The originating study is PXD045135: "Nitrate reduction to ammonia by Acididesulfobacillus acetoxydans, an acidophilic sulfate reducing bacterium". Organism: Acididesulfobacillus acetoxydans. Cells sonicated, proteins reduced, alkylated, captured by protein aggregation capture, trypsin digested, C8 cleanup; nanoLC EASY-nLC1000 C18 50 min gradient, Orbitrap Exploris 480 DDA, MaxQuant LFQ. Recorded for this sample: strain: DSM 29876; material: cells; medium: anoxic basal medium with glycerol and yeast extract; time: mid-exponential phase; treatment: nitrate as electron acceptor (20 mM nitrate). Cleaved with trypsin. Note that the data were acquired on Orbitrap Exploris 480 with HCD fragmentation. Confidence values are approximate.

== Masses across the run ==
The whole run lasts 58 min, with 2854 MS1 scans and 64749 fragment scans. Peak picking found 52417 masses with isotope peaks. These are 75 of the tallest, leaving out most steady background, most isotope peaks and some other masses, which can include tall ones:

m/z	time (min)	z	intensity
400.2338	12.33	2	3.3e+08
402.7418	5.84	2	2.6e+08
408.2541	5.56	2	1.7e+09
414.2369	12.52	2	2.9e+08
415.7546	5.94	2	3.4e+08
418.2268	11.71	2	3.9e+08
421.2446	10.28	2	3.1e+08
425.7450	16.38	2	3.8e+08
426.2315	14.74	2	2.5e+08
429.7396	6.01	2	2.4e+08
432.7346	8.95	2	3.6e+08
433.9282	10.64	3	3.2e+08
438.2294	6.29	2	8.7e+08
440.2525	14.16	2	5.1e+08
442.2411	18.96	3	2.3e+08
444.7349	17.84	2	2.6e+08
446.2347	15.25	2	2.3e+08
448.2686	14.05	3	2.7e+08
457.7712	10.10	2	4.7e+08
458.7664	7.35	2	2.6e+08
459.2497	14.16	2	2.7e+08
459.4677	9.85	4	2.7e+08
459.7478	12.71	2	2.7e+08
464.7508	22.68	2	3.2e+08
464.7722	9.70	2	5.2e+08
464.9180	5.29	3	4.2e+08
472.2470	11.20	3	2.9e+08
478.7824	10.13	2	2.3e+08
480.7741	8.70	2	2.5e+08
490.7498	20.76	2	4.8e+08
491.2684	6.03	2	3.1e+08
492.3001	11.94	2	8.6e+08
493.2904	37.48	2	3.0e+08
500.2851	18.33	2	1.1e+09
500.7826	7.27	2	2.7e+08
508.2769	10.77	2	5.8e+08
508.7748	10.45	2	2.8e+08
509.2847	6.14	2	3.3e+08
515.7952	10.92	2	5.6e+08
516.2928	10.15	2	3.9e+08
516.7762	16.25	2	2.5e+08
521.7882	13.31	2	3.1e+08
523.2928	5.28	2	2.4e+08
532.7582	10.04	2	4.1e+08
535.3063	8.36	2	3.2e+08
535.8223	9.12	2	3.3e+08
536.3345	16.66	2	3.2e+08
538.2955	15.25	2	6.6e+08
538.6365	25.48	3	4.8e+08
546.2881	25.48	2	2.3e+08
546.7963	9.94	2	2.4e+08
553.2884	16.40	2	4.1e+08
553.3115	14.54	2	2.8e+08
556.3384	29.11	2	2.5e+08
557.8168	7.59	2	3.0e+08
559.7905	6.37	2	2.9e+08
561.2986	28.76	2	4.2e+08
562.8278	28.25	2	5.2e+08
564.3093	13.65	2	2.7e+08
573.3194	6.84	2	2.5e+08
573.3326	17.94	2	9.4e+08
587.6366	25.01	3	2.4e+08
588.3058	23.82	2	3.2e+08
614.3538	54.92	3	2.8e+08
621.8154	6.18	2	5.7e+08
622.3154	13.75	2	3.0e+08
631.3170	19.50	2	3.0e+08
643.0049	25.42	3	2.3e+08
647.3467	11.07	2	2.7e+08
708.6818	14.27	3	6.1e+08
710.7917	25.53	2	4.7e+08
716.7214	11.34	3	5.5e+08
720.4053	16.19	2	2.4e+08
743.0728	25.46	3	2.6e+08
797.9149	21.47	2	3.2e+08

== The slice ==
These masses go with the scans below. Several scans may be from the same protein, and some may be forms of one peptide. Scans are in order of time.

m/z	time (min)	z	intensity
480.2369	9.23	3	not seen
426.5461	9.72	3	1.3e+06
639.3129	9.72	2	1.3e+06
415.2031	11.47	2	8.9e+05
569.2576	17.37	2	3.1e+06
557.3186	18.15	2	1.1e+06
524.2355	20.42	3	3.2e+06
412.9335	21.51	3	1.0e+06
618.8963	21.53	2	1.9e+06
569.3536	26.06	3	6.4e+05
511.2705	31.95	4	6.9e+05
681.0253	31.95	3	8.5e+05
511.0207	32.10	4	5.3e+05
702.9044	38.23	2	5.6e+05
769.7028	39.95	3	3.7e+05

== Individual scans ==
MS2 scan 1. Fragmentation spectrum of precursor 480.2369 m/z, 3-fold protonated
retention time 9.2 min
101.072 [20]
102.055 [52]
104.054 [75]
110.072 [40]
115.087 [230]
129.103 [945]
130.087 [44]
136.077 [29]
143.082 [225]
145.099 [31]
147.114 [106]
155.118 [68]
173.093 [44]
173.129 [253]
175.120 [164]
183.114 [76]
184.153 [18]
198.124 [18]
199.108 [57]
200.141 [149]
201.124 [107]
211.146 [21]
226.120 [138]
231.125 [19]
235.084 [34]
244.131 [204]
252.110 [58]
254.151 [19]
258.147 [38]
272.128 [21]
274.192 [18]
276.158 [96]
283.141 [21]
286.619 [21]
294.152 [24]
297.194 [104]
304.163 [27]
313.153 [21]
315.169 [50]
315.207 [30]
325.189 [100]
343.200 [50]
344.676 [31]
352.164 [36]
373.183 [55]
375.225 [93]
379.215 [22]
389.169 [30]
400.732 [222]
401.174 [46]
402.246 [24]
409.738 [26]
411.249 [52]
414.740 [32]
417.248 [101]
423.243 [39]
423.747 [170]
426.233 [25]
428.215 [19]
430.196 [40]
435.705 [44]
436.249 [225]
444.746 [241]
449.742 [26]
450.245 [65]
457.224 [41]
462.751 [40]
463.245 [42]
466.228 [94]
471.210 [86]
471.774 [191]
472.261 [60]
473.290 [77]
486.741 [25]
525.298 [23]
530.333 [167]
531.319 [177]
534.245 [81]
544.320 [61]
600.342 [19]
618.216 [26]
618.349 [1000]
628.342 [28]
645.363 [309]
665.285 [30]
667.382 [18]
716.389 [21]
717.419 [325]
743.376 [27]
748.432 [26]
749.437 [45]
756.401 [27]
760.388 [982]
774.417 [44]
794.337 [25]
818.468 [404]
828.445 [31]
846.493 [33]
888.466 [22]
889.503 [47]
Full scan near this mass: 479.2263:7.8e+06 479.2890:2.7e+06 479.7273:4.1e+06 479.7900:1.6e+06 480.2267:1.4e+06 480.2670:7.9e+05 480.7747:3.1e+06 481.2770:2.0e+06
Peak annotations: 175.120: y1 | 402.246: y3 | 473.290: y4 | 544.320: y5 | 645.363: y6 | 774.417: y7 | 252.110: b2 | 534.245: b5 | 665.285: b6 | 794.337: b7 | 628.342: y6-17 | 756.401: y7-18 | 235.084: b2-17 | 101.072: imm(Q) | 102.055: imm(E) | 104.054: imm(M) | 110.072: imm(H)
Proposed peptide: NHPGQMETAANIR (good, 90%)
Source protein: Fumarase/histidase, N-terminal (DEACI_1139, A0A8S0XAZ0)
Likely also present: AATVSGVVEK, charge 2, m/z 480.77; its peaks: 143.082: b2 | 147.114: y1 | 244.131: b3 | 276.158: y2 | 343.200: b4 | 375.225: y3 | 531.319: y5 | 618.349: y6 | 717.419: y7 | 818.468: y8 | 889.503: y9

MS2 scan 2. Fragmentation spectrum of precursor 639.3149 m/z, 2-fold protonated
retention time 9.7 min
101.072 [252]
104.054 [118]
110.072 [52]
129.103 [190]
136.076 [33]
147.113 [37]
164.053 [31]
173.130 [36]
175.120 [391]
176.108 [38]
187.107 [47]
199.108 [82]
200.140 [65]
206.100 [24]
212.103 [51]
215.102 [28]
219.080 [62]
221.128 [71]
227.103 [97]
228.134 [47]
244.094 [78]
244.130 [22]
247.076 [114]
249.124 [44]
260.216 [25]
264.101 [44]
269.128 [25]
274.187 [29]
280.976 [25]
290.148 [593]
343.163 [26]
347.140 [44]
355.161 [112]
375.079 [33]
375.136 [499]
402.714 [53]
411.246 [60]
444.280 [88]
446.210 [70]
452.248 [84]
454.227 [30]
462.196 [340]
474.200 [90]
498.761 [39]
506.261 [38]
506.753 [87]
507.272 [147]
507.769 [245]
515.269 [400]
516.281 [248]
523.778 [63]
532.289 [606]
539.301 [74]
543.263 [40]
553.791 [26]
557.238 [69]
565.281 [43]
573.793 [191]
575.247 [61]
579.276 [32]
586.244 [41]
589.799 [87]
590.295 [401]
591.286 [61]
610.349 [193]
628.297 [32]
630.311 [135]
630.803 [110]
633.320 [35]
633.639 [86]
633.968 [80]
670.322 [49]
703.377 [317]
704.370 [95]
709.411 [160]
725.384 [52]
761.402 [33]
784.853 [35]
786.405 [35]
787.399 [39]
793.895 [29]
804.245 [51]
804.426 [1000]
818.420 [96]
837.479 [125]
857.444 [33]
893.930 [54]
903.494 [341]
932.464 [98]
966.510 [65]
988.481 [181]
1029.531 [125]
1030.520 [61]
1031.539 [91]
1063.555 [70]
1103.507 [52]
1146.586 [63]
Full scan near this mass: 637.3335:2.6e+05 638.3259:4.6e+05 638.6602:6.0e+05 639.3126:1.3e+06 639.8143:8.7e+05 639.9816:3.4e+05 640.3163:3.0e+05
Peak annotations: 175.120: y1 | 290.148: y2 | 462.196: y4 | 590.295: y5 | 703.377: y6 | 804.426: y7 | 402.714: y7^2 | 903.494: y8 | 452.248: y8^2 | 516.281: y9^2 | 1146.586: y10 | 573.793: y10^2 | 247.076: b2 | 375.136: b3 | 474.200: b4 | 575.247: b5 | 988.481: b9 | 1103.507: b10 | 786.405: y7-18 | 787.399: y7-17 | 507.272: y9-18^2 | 507.769: y9-17^2 | 565.281: y10-17^2 | 557.238: b5-18 | 670.322: b6-18 | 219.080: a2 | 347.140: a3 | 446.210: a4 | 630.311: prec-18^2 | 630.803: prec-17^2 | 200.140: int QV-28 | 228.134: int QV | 244.094: int DQ | 343.163: int DQV | 101.072: imm(Q) | 104.054: imm(M)
Proposed peptide: MDQVTLKGDDR (firm, 99%)
Source protein: Ferredoxin (DEACI_1001, A0A8S0W241)

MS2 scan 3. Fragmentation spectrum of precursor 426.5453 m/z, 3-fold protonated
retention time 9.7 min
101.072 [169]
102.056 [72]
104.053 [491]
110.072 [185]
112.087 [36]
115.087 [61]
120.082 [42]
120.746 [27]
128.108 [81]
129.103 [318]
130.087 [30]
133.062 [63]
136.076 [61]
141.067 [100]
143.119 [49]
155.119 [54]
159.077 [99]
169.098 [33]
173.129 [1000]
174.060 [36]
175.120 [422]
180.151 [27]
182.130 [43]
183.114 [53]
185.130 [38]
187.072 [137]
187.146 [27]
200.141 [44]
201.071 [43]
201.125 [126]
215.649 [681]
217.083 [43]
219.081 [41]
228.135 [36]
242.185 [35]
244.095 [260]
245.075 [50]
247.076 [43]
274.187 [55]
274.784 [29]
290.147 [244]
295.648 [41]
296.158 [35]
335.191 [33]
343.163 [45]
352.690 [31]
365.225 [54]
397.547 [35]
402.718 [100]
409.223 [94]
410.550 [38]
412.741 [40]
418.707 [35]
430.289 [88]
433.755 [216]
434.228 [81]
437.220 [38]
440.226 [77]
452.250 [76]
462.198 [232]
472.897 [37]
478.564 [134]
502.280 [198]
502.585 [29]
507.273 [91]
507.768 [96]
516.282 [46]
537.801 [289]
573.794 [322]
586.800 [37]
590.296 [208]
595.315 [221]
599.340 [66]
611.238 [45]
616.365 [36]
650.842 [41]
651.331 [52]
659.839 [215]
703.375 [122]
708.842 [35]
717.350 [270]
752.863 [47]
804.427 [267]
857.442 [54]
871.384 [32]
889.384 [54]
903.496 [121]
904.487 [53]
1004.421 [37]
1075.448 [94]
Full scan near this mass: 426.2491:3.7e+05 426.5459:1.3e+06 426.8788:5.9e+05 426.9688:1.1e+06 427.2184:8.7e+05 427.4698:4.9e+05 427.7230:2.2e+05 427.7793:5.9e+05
Same neutral mass as scan 2, at another charge and at about the same time. Shared peaks include scan 2's y5, y6, y7, y7^2, y8, y8^2, y9^2 and y10^2.
Peak annotations: 175.120: y1 | 290.147: y2 | 462.198: y4 | 590.296: y5 | 295.648: y5^2 | 703.375: y6 | 804.427: y7 | 402.718: y7^2 | 903.496: y8 | 452.250: y8^2 | 516.282: y9^2 | 573.794: y10^2 | 247.076: b2 | 507.273: y9-18^2 | 507.768: y9-17^2 | 219.081: a2 | 343.163: int DQV | 101.072: imm(Q) | 104.053: imm(M) | 112.087: imm(R-17)
Proposed peptide: MDQVTLKGDDR (firm, 99%)
Source protein: Ferredoxin (DEACI_1001, A0A8S0W241)

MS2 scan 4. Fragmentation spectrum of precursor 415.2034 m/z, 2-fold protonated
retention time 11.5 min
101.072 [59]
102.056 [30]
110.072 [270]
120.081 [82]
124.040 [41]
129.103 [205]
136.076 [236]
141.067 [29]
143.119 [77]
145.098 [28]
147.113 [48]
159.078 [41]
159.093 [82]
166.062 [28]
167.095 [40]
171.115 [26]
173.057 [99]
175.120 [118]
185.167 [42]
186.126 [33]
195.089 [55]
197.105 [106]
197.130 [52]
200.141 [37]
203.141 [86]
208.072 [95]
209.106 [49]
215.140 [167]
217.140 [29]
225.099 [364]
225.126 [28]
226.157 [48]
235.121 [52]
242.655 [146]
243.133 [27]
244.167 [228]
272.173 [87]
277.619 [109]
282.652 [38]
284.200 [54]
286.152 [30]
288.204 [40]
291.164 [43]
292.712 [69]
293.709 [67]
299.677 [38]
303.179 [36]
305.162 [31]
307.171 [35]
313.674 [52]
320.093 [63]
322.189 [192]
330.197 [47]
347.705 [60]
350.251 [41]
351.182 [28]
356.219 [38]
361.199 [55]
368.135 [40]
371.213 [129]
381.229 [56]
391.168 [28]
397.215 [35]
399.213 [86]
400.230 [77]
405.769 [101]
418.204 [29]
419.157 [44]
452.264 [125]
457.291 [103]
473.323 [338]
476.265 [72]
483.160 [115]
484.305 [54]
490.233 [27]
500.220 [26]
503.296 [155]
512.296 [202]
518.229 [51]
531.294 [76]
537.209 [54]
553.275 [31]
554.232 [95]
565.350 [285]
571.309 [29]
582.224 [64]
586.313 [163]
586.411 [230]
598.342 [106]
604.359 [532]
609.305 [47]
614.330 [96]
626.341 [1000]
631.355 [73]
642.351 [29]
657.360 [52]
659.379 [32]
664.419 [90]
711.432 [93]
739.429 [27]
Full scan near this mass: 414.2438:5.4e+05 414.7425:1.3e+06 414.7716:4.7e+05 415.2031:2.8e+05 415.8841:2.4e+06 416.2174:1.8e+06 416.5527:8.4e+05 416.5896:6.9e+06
Peak annotations: 175.120: y1 | 272.173: y2 | 400.230: y3 | 586.313: y4 | 173.057: b2 | 101.072: imm(Q) | 159.093: imm(W)
Proposed peptide: DGAWQPR (good, 90%)
Source protein: Fumarase/histidase, N-terminal (DEACI_1139, A0A8S0XAZ0)
Likely also present: YGM[Oxidation]DVVLAHPK, charge 3, m/z 415.88; its peaks: 147.113: y1 | 244.167: y2 | 381.229: y3 | 452.264: y4 | 483.160: b4 | 565.350: y5 | 582.224: b5 | 664.419: y6

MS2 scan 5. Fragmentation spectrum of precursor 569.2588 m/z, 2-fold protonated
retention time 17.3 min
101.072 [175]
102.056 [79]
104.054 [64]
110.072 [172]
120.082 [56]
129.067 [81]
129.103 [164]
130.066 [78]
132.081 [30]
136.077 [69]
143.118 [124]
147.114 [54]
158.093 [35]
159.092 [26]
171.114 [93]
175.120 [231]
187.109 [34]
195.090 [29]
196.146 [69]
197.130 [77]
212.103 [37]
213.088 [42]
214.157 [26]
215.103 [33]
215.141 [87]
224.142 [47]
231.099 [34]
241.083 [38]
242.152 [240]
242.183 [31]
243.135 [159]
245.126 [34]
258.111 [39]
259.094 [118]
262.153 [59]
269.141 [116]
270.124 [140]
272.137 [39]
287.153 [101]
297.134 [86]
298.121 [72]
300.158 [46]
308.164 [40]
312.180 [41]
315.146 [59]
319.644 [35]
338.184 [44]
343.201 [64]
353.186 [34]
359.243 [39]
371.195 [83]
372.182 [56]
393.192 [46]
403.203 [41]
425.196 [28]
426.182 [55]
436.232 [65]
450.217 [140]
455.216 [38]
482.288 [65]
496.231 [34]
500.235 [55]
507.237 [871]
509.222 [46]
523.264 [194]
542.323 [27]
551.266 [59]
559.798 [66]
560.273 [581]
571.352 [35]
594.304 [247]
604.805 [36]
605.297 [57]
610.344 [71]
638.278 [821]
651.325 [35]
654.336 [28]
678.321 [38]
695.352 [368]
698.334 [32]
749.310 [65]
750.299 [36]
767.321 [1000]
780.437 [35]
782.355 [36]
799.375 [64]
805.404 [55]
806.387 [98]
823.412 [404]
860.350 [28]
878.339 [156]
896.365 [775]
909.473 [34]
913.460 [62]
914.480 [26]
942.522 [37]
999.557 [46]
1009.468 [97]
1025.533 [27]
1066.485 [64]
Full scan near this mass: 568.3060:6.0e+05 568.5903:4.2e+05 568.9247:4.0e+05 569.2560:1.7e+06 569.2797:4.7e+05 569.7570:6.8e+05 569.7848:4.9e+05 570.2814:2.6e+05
Peak annotations: 175.120: y1 | 262.153: y2 | 393.192: y3 | 450.217: y4 | 507.237: y5 | 638.278: y6 | 319.644: y6^2 | 767.321: y7 | 896.365: y8 | 129.067: b2 | 242.152: b3 | 371.195: b4 | 500.235: b5 | 158.093: y1-17 | 245.126: y2-17 | 749.310: y7-18 | 750.299: y7-17 | 224.142: b3-18 | 353.186: b4-18 | 101.072: a2 | 214.157: a3 | 343.201: a4 | 143.118: int GL-28 | 171.114: int GL | 215.141: int LE-28 | 231.099: int EE-28 | 241.083: int EE-18 | 243.135: int LE | 259.094: int EE | 300.158: int GLE | 372.182: int LEE | 102.056: imm(E) | 104.054: imm(M)
Proposed peptide: AGLEEMGGMSR (firm, 99%)
Source protein: Ferredoxin (DEACI_1001, A0A8S0W241)
Likely also present: QWQTASFNR, charge 2, m/z 569.28; its peaks: 315.146: b2 | 436.232: y3 | 523.264: y4 | 594.304: y5 | 695.352: y6 | 823.412: y7

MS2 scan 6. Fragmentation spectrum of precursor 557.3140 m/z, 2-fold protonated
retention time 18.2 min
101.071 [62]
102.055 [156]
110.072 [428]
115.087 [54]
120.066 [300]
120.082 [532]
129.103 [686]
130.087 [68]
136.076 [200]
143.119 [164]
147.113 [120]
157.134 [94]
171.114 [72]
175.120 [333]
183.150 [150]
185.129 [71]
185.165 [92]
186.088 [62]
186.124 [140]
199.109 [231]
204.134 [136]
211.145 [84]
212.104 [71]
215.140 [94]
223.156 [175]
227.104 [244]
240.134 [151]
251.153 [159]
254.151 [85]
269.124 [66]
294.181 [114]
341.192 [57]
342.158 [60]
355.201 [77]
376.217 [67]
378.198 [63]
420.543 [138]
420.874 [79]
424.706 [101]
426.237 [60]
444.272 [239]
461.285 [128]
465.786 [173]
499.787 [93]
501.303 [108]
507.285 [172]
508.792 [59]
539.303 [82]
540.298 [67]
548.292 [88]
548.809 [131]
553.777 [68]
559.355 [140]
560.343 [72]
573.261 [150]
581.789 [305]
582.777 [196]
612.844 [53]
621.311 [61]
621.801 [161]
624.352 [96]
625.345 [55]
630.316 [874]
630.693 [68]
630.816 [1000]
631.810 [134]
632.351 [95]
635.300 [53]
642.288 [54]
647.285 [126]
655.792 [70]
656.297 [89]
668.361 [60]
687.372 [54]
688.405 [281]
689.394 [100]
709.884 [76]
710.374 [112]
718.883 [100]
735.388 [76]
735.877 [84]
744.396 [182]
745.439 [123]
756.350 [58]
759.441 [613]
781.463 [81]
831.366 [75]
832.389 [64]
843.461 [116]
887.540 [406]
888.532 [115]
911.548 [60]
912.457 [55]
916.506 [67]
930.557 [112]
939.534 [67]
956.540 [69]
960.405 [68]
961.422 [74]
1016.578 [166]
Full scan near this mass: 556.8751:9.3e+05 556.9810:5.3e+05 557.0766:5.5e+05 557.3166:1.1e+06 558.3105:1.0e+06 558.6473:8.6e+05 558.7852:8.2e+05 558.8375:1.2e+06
Peak annotations: 175.120: y1 | 559.355: y5 | 688.405: y6 | 759.441: y7 | 887.540: y8 | 444.272: y8^2 | 1016.578: y9 | 508.792: y9^2 | 227.104: b2 | 355.201: b3 | 426.237: b4 | 378.198: b7^2 | 499.787: y9-18^2 | 199.109: a2 | 548.809: prec-17^2 | 102.055: imm(E)
Proposed peptide: PEKAETVLAR (good, 90%)
Source protein: 5-(Carboxyamino)imidazole ribonucleotide mutase (DEACI_2546, A0A8S0XC17)

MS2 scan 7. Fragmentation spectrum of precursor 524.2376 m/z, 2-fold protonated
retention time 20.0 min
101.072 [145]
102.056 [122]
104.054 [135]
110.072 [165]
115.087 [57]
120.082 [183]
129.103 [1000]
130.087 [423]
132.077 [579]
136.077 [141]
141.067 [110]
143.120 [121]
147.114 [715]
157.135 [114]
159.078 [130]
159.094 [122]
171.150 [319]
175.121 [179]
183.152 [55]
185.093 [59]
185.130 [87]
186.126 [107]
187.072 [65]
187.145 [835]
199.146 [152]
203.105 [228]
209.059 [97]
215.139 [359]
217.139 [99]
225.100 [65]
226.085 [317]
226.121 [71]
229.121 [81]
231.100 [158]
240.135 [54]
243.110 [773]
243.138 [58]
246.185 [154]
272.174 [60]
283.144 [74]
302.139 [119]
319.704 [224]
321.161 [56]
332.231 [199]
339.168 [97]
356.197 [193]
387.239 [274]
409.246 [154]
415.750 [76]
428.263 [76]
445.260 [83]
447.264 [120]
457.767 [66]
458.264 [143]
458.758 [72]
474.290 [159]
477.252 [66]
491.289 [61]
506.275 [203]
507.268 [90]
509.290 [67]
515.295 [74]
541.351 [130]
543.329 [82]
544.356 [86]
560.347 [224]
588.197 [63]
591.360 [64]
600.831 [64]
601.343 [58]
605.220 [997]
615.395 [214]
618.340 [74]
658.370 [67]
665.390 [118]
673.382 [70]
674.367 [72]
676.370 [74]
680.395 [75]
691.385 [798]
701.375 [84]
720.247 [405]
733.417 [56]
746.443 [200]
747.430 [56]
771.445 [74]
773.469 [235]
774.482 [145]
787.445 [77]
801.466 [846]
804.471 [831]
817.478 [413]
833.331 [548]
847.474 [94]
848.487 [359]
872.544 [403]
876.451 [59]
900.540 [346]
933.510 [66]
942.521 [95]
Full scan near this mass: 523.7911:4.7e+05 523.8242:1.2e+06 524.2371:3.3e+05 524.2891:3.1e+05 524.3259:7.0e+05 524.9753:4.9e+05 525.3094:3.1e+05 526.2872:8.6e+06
Peak annotations: nothing assigned
Proposed peptide: unidentified

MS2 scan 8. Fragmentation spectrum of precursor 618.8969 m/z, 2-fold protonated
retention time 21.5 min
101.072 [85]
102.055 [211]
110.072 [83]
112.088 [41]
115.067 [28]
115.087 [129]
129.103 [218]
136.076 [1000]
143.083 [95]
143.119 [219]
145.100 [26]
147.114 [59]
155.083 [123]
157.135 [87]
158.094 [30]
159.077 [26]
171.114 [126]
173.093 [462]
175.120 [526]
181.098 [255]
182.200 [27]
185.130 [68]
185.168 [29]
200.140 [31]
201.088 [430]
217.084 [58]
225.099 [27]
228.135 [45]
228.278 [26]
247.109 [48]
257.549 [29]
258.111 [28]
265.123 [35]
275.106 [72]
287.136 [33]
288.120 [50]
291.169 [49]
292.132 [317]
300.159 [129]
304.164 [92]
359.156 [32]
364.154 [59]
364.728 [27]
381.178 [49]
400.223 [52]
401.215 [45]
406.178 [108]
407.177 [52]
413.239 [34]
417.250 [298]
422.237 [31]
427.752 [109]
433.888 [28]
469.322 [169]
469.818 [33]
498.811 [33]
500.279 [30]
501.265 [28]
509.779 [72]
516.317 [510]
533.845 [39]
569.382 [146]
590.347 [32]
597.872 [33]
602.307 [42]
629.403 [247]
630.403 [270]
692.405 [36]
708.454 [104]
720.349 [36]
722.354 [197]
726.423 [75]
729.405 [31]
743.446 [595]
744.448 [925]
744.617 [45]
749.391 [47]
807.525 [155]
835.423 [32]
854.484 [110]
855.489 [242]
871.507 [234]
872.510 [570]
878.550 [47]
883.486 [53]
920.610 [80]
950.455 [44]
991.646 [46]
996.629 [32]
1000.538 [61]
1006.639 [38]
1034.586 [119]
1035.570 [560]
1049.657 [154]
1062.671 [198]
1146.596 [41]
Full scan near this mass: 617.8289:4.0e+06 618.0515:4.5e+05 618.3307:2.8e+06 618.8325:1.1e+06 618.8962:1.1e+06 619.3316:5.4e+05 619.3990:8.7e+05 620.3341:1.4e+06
Peak annotations: 175.120: y1 | 569.382: y5 | 469.322: y8^2 | 533.845: y9^2 | 171.114: b2 | 300.159: b3 | 413.239: b4 | 878.550: b8 | 991.646: b9 | 1062.671: b10 | 158.094: y1-17 | 708.454: y6-17 | 807.525: y7-17 | 920.610: y8-17 | 1049.657: y9-17 | 143.119: a2 | 102.055: imm(E) | 112.088: imm(R-17)
Proposed peptide: AVEIVRPLLAR (firm, 99%)
Source protein: Ferredoxin (DEACI_1001, A0A8S0W241)
Likely also present: AEYQNIVLER, charge 2, m/z 617.83; its peaks: 201.088: b2 | 304.164: y2 | 364.154: b3 | 417.250: y3 | 516.317: y4 | 629.403: y5 | 743.446: y6 | 871.507: y7

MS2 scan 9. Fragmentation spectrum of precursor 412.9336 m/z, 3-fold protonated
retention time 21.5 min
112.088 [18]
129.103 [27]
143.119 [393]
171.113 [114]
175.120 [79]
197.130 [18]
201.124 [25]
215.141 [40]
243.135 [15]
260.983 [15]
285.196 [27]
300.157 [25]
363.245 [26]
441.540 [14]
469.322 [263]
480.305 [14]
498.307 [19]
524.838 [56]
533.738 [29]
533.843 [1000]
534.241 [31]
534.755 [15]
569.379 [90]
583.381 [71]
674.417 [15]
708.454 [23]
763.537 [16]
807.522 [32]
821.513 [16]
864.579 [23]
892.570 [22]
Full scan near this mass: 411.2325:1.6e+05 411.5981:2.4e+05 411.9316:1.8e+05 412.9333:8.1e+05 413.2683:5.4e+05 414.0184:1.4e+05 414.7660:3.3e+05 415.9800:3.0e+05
Same neutral mass as scan 8, in a different charge state and at about the same time. Shared peaks include scan 8's b2, b3, y1, y5, y8^2 and y9^2.
Peak annotations: 175.120: y1 | 569.379: y5 | 285.196: y5^2 | 363.245: y6^2 | 469.322: y8^2 | 533.843: y9^2 | 583.381: y10^2 | 171.113: b2 | 300.157: b3 | 708.454: y6-17 | 807.522: y7-17 | 524.838: y9-18^2 | 143.119: a2 | 215.141: int EI-28 | 243.135: int EI | 498.307: int EIVR | 112.088: imm(R-17)
Proposed peptide: AVEIVRPLLAR (firm, 99%)
Source protein: Ferredoxin (DEACI_1001, A0A8S0W241)

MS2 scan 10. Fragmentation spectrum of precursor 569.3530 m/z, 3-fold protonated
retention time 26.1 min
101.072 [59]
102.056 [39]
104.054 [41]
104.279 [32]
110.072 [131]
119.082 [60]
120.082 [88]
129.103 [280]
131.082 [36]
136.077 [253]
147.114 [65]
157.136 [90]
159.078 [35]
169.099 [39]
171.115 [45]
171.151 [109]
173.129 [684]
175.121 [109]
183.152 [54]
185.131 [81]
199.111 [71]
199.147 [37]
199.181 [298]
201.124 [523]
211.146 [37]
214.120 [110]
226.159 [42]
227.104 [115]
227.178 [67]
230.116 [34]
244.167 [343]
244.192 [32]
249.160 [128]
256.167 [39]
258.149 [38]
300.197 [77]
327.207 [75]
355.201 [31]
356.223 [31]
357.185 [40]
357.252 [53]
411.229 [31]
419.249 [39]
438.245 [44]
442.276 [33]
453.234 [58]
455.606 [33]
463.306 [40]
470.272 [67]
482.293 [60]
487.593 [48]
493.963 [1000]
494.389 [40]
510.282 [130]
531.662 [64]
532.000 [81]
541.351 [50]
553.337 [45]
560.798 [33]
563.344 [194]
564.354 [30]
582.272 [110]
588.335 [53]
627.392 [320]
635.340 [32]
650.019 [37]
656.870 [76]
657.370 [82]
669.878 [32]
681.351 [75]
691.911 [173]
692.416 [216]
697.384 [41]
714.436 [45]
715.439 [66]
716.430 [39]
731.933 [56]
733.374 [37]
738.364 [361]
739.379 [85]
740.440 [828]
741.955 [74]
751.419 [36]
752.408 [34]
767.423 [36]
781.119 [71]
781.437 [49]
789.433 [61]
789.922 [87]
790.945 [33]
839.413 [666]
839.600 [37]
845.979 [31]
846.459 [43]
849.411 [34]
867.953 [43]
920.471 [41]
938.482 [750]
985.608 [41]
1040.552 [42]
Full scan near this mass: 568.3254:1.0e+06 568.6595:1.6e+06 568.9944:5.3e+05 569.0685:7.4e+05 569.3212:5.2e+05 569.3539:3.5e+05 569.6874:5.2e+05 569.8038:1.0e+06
Peak annotations: 175.121: y1 | 541.351: y4 | 463.306: y8^2 | 563.344: y10^2 | 627.392: y11^2 | 691.911: y12^2 | 740.440: y13^2 | 493.963: y13^3 | 227.178: b2 | 781.437: b7 | 731.933: y13-17^2 | 199.181: a2 | 102.056: imm(E) | 692.416: y12^2+i
Proposed peptide: LLPEKAETVLARLPR (firm, 99%)
Source protein: 5-(Carboxyamino)imidazole ribonucleotide mutase (DEACI_2546, A0A8S0XC17)
Likely also present: TVVTGVEMFR, charge 2, m/z 569.80; its peaks: 201.124: b2 | 582.272: y4 | 738.364: y6 | 839.413: y7 | 938.482: y8

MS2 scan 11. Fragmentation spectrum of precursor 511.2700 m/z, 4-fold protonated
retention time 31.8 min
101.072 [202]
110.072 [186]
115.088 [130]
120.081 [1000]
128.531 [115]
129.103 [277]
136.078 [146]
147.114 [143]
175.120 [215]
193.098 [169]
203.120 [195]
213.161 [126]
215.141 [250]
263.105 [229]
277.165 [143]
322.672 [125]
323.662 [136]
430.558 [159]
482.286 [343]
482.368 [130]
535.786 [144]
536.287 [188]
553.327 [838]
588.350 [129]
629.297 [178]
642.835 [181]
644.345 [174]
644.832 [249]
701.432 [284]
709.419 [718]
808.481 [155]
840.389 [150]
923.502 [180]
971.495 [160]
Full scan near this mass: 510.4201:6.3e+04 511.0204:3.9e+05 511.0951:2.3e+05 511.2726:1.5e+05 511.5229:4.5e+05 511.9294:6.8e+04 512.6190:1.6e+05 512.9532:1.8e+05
Peak annotations: 175.120: y1 | 482.286: y4 | 553.327: y5 | 277.165: y5^2 | 709.419: y7 | 808.481: y8 | 923.502: y9 | 535.786: y10^2 | 629.297: b6 | 971.495: b9 | 536.287: y5-17 | 840.389: b8-18 | 215.141: int TL | 263.105: int FD | 101.072: imm(Q) | 110.072: imm(H) | 120.081: imm(F)
Proposed peptide: FMGHGVQTLFDVGVAGLHR isolated at M+1 (good, 90%)
Source protein: 5-(Carboxyamino)imidazole ribonucleotide mutase (DEACI_2546, A0A8S0XC17)

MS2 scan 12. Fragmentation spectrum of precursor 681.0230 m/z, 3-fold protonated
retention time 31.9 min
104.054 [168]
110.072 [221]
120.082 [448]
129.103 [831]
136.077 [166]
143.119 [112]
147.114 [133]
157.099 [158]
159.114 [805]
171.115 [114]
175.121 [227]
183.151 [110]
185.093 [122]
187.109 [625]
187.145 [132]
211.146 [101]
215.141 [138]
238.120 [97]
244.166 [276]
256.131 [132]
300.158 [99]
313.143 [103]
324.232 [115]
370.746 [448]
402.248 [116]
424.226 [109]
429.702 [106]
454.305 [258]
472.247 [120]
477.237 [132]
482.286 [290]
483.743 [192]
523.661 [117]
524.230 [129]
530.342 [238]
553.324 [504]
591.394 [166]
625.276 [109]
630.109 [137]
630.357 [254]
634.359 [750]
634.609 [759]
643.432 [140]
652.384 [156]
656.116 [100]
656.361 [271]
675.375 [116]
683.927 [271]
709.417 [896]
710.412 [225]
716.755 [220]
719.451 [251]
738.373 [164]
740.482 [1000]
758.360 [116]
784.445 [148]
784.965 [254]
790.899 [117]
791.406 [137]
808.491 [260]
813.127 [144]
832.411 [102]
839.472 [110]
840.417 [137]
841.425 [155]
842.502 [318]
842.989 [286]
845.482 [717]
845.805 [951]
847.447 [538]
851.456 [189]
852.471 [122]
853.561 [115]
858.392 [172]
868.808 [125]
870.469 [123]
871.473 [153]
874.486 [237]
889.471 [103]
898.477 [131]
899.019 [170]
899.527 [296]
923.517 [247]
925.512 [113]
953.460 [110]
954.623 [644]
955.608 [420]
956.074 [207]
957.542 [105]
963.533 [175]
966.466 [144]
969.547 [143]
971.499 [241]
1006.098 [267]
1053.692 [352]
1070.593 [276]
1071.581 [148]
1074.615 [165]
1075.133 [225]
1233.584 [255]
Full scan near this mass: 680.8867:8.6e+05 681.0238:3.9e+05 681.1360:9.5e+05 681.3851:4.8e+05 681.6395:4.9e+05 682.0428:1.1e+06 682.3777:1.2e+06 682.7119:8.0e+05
Peak annotations: 175.121: y1 | 482.286: y4 | 553.324: y5 | 652.384: y6 | 709.417: y7 | 808.491: y8 | 923.517: y9 | 1070.593: y10 | 858.392: b8 | 429.702: b8^2 | 971.499: b9 | 1233.584: b11 | 634.359: y12-17^2 | 953.460: b9-18 | 477.237: b9-18^2 | 104.054: imm(M) | 110.072: imm(H) | 120.082: imm(F)
Proposed peptide: FMGHGVQTLFDVGVAGLHR (firm, 99%)
Source protein: 5-(Carboxyamino)imidazole ribonucleotide mutase (DEACI_2546, A0A8S0XC17)
Likely also present: VSPSAMHTIIDMAGQKVTLPLKINR, charge 4, m/z 680.88; its peaks: 187.109: b2 | 402.248: y3 | 530.342: y4 | 643.432: y5 | 740.482: y6 | 954.623: y8 | 1053.692: y9

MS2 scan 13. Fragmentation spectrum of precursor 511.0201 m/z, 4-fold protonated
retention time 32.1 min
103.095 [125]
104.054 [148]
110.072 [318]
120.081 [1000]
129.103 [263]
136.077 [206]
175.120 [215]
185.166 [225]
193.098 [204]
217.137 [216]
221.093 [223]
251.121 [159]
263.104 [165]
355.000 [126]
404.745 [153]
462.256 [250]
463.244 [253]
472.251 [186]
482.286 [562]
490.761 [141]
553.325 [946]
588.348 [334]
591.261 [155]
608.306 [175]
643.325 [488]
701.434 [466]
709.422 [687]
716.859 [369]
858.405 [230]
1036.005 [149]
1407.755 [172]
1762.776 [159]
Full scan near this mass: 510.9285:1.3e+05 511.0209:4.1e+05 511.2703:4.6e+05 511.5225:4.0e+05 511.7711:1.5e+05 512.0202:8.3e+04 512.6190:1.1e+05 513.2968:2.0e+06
Same neutral mass as scan 12, in a different charge state and at about the same time. Shared peaks include that scan's b8, y1, y4, y5 and y7.
Peak annotations: 175.120: y1 | 482.286: y4 | 553.325: y5 | 709.422: y7 | 404.745: y8^2 | 462.256: y9^2 | 858.405: b8 | 251.121: a2 | 263.104: int FD | 104.054: imm(M) | 110.072: imm(H) | 120.081: imm(F)
Proposed peptide: FMGHGVQTLFDVGVAGLHR (good, 90%)
Source protein: 5-(Carboxyamino)imidazole ribonucleotide mutase (DEACI_2546, A0A8S0XC17)

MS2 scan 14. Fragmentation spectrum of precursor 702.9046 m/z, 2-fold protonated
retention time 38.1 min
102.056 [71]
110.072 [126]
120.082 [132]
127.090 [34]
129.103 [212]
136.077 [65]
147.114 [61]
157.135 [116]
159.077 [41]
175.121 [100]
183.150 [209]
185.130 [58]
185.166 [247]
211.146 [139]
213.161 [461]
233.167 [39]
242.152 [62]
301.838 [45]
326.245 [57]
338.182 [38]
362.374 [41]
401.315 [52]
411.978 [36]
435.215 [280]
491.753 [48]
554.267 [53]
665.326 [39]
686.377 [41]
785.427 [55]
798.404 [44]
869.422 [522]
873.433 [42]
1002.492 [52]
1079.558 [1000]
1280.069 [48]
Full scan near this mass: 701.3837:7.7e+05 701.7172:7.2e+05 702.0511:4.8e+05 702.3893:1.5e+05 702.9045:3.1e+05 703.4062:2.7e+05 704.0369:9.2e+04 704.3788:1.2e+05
Peak annotations: 175.121: y1 | 338.182: y2 | 554.267: y4 | 869.422: y7 | 435.215: y7^2 | 491.753: y8^2 | 1079.558: y9 | 213.161: b2 | 326.245: b3 | 185.166: a2 | 183.150: int IP-28 | 211.146: int IP | 102.056: imm(E) | 120.082: imm(F) | 136.077: imm(Y)
Proposed peptide: VLIPLPAFSEYR (firm, 99%)
Source protein: Aminotransferase (DEACI_2585, A0A8S0WPH2)

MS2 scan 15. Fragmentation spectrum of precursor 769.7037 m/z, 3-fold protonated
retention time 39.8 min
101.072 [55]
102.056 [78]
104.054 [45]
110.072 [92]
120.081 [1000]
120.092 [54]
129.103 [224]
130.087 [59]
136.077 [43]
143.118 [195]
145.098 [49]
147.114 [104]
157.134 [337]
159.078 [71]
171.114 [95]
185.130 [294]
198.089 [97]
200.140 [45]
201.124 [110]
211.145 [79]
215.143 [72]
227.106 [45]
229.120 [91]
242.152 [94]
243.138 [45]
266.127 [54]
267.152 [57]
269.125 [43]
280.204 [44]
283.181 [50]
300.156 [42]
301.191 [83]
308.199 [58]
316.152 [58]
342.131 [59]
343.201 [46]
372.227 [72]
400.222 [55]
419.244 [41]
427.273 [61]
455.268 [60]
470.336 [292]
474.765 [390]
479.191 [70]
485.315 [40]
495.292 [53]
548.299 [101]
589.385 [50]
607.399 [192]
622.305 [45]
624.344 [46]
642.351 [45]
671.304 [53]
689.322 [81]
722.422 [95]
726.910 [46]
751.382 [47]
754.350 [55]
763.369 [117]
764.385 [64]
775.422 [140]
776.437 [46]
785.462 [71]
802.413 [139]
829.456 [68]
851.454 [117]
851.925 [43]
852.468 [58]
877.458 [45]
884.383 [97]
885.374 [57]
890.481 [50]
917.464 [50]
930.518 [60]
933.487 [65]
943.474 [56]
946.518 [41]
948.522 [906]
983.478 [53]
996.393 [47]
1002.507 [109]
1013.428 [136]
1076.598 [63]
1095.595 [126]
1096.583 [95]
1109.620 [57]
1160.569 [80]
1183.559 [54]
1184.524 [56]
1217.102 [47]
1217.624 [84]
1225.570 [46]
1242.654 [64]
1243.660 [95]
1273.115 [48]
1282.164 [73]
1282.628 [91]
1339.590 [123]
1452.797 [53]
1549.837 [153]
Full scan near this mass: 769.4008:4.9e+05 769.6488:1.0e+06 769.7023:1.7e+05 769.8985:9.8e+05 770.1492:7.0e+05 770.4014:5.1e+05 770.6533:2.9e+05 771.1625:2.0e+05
Peak annotations: nothing assigned
Proposed peptide: no peptide assigned
Some peaks fit a peptide that may have been co-isolated: LAGTGIEIENMMHQPPLFFPEDHPLIK, charge 4, m/z 769.40; its peaks: 147.114: y1 | 185.130: b2 | 242.152: b3 | 470.336: y4 | 722.422: y6 | 1242.654: y10 | 1452.797: y12 | 1549.837: y13

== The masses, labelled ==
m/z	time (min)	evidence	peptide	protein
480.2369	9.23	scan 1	NHPGQMETAANIR	Fumarase/histidase, N-terminal (A0A8S0XAZ0)
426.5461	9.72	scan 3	MDQVTLKGDDR	Ferredoxin (A0A8S0W241)
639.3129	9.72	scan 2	MDQVTLKGDDR	Ferredoxin (A0A8S0W241)
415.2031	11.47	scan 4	DGAWQPR	Fumarase/histidase, N-terminal (A0A8S0XAZ0)
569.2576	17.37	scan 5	AGLEEMGGMSR	Ferredoxin (A0A8S0W241)
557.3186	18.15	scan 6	PEKAETVLAR	5-(Carboxyamino)imidazole ribonucleotide mutase (A0A8S0XC17)
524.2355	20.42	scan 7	unassigned	-
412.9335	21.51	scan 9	AVEIVRPLLAR	Ferredoxin (A0A8S0W241)
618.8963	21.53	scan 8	AVEIVRPLLAR	Ferredoxin (A0A8S0W241)
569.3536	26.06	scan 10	LLPEKAETVLARLPR	5-(Carboxyamino)imidazole ribonucleotide mutase (A0A8S0XC17)
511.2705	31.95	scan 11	FMGHGVQTLFDVGVAGLHR isolated at M+1	5-(Carboxyamino)imidazole ribonucleotide mutase (A0A8S0XC17)
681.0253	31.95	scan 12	FMGHGVQTLFDVGVAGLHR	5-(Carboxyamino)imidazole ribonucleotide mutase (A0A8S0XC17)
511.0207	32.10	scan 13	FMGHGVQTLFDVGVAGLHR	5-(Carboxyamino)imidazole ribonucleotide mutase (A0A8S0XC17)
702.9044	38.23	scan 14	VLIPLPAFSEYR	Aminotransferase (A0A8S0WPH2)
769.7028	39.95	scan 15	unassigned	-

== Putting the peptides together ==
- Scans 1 and 4: 2 peptides of Fumarase/histidase, N-terminal (DEACI_1139, A0A8S0XAZ0). These scans cover residues 264-276 and 300-306 of its 539 residues.
- Scans 2, 3, 5, 8 and 9: 3 peptides of Ferredoxin (DEACI_1001, A0A8S0W241). These scans cover residues 19-29, 263-273 and 364-374 of its 389 residues.
- Scans 6, 10, 11, 12 and 13: 3 peptides of 5-(Carboxyamino)imidazole ribonucleotide mutase (DEACI_2546, A0A8S0XC17). These scans cover residues 83-97 and 144-162 of its 255 residues.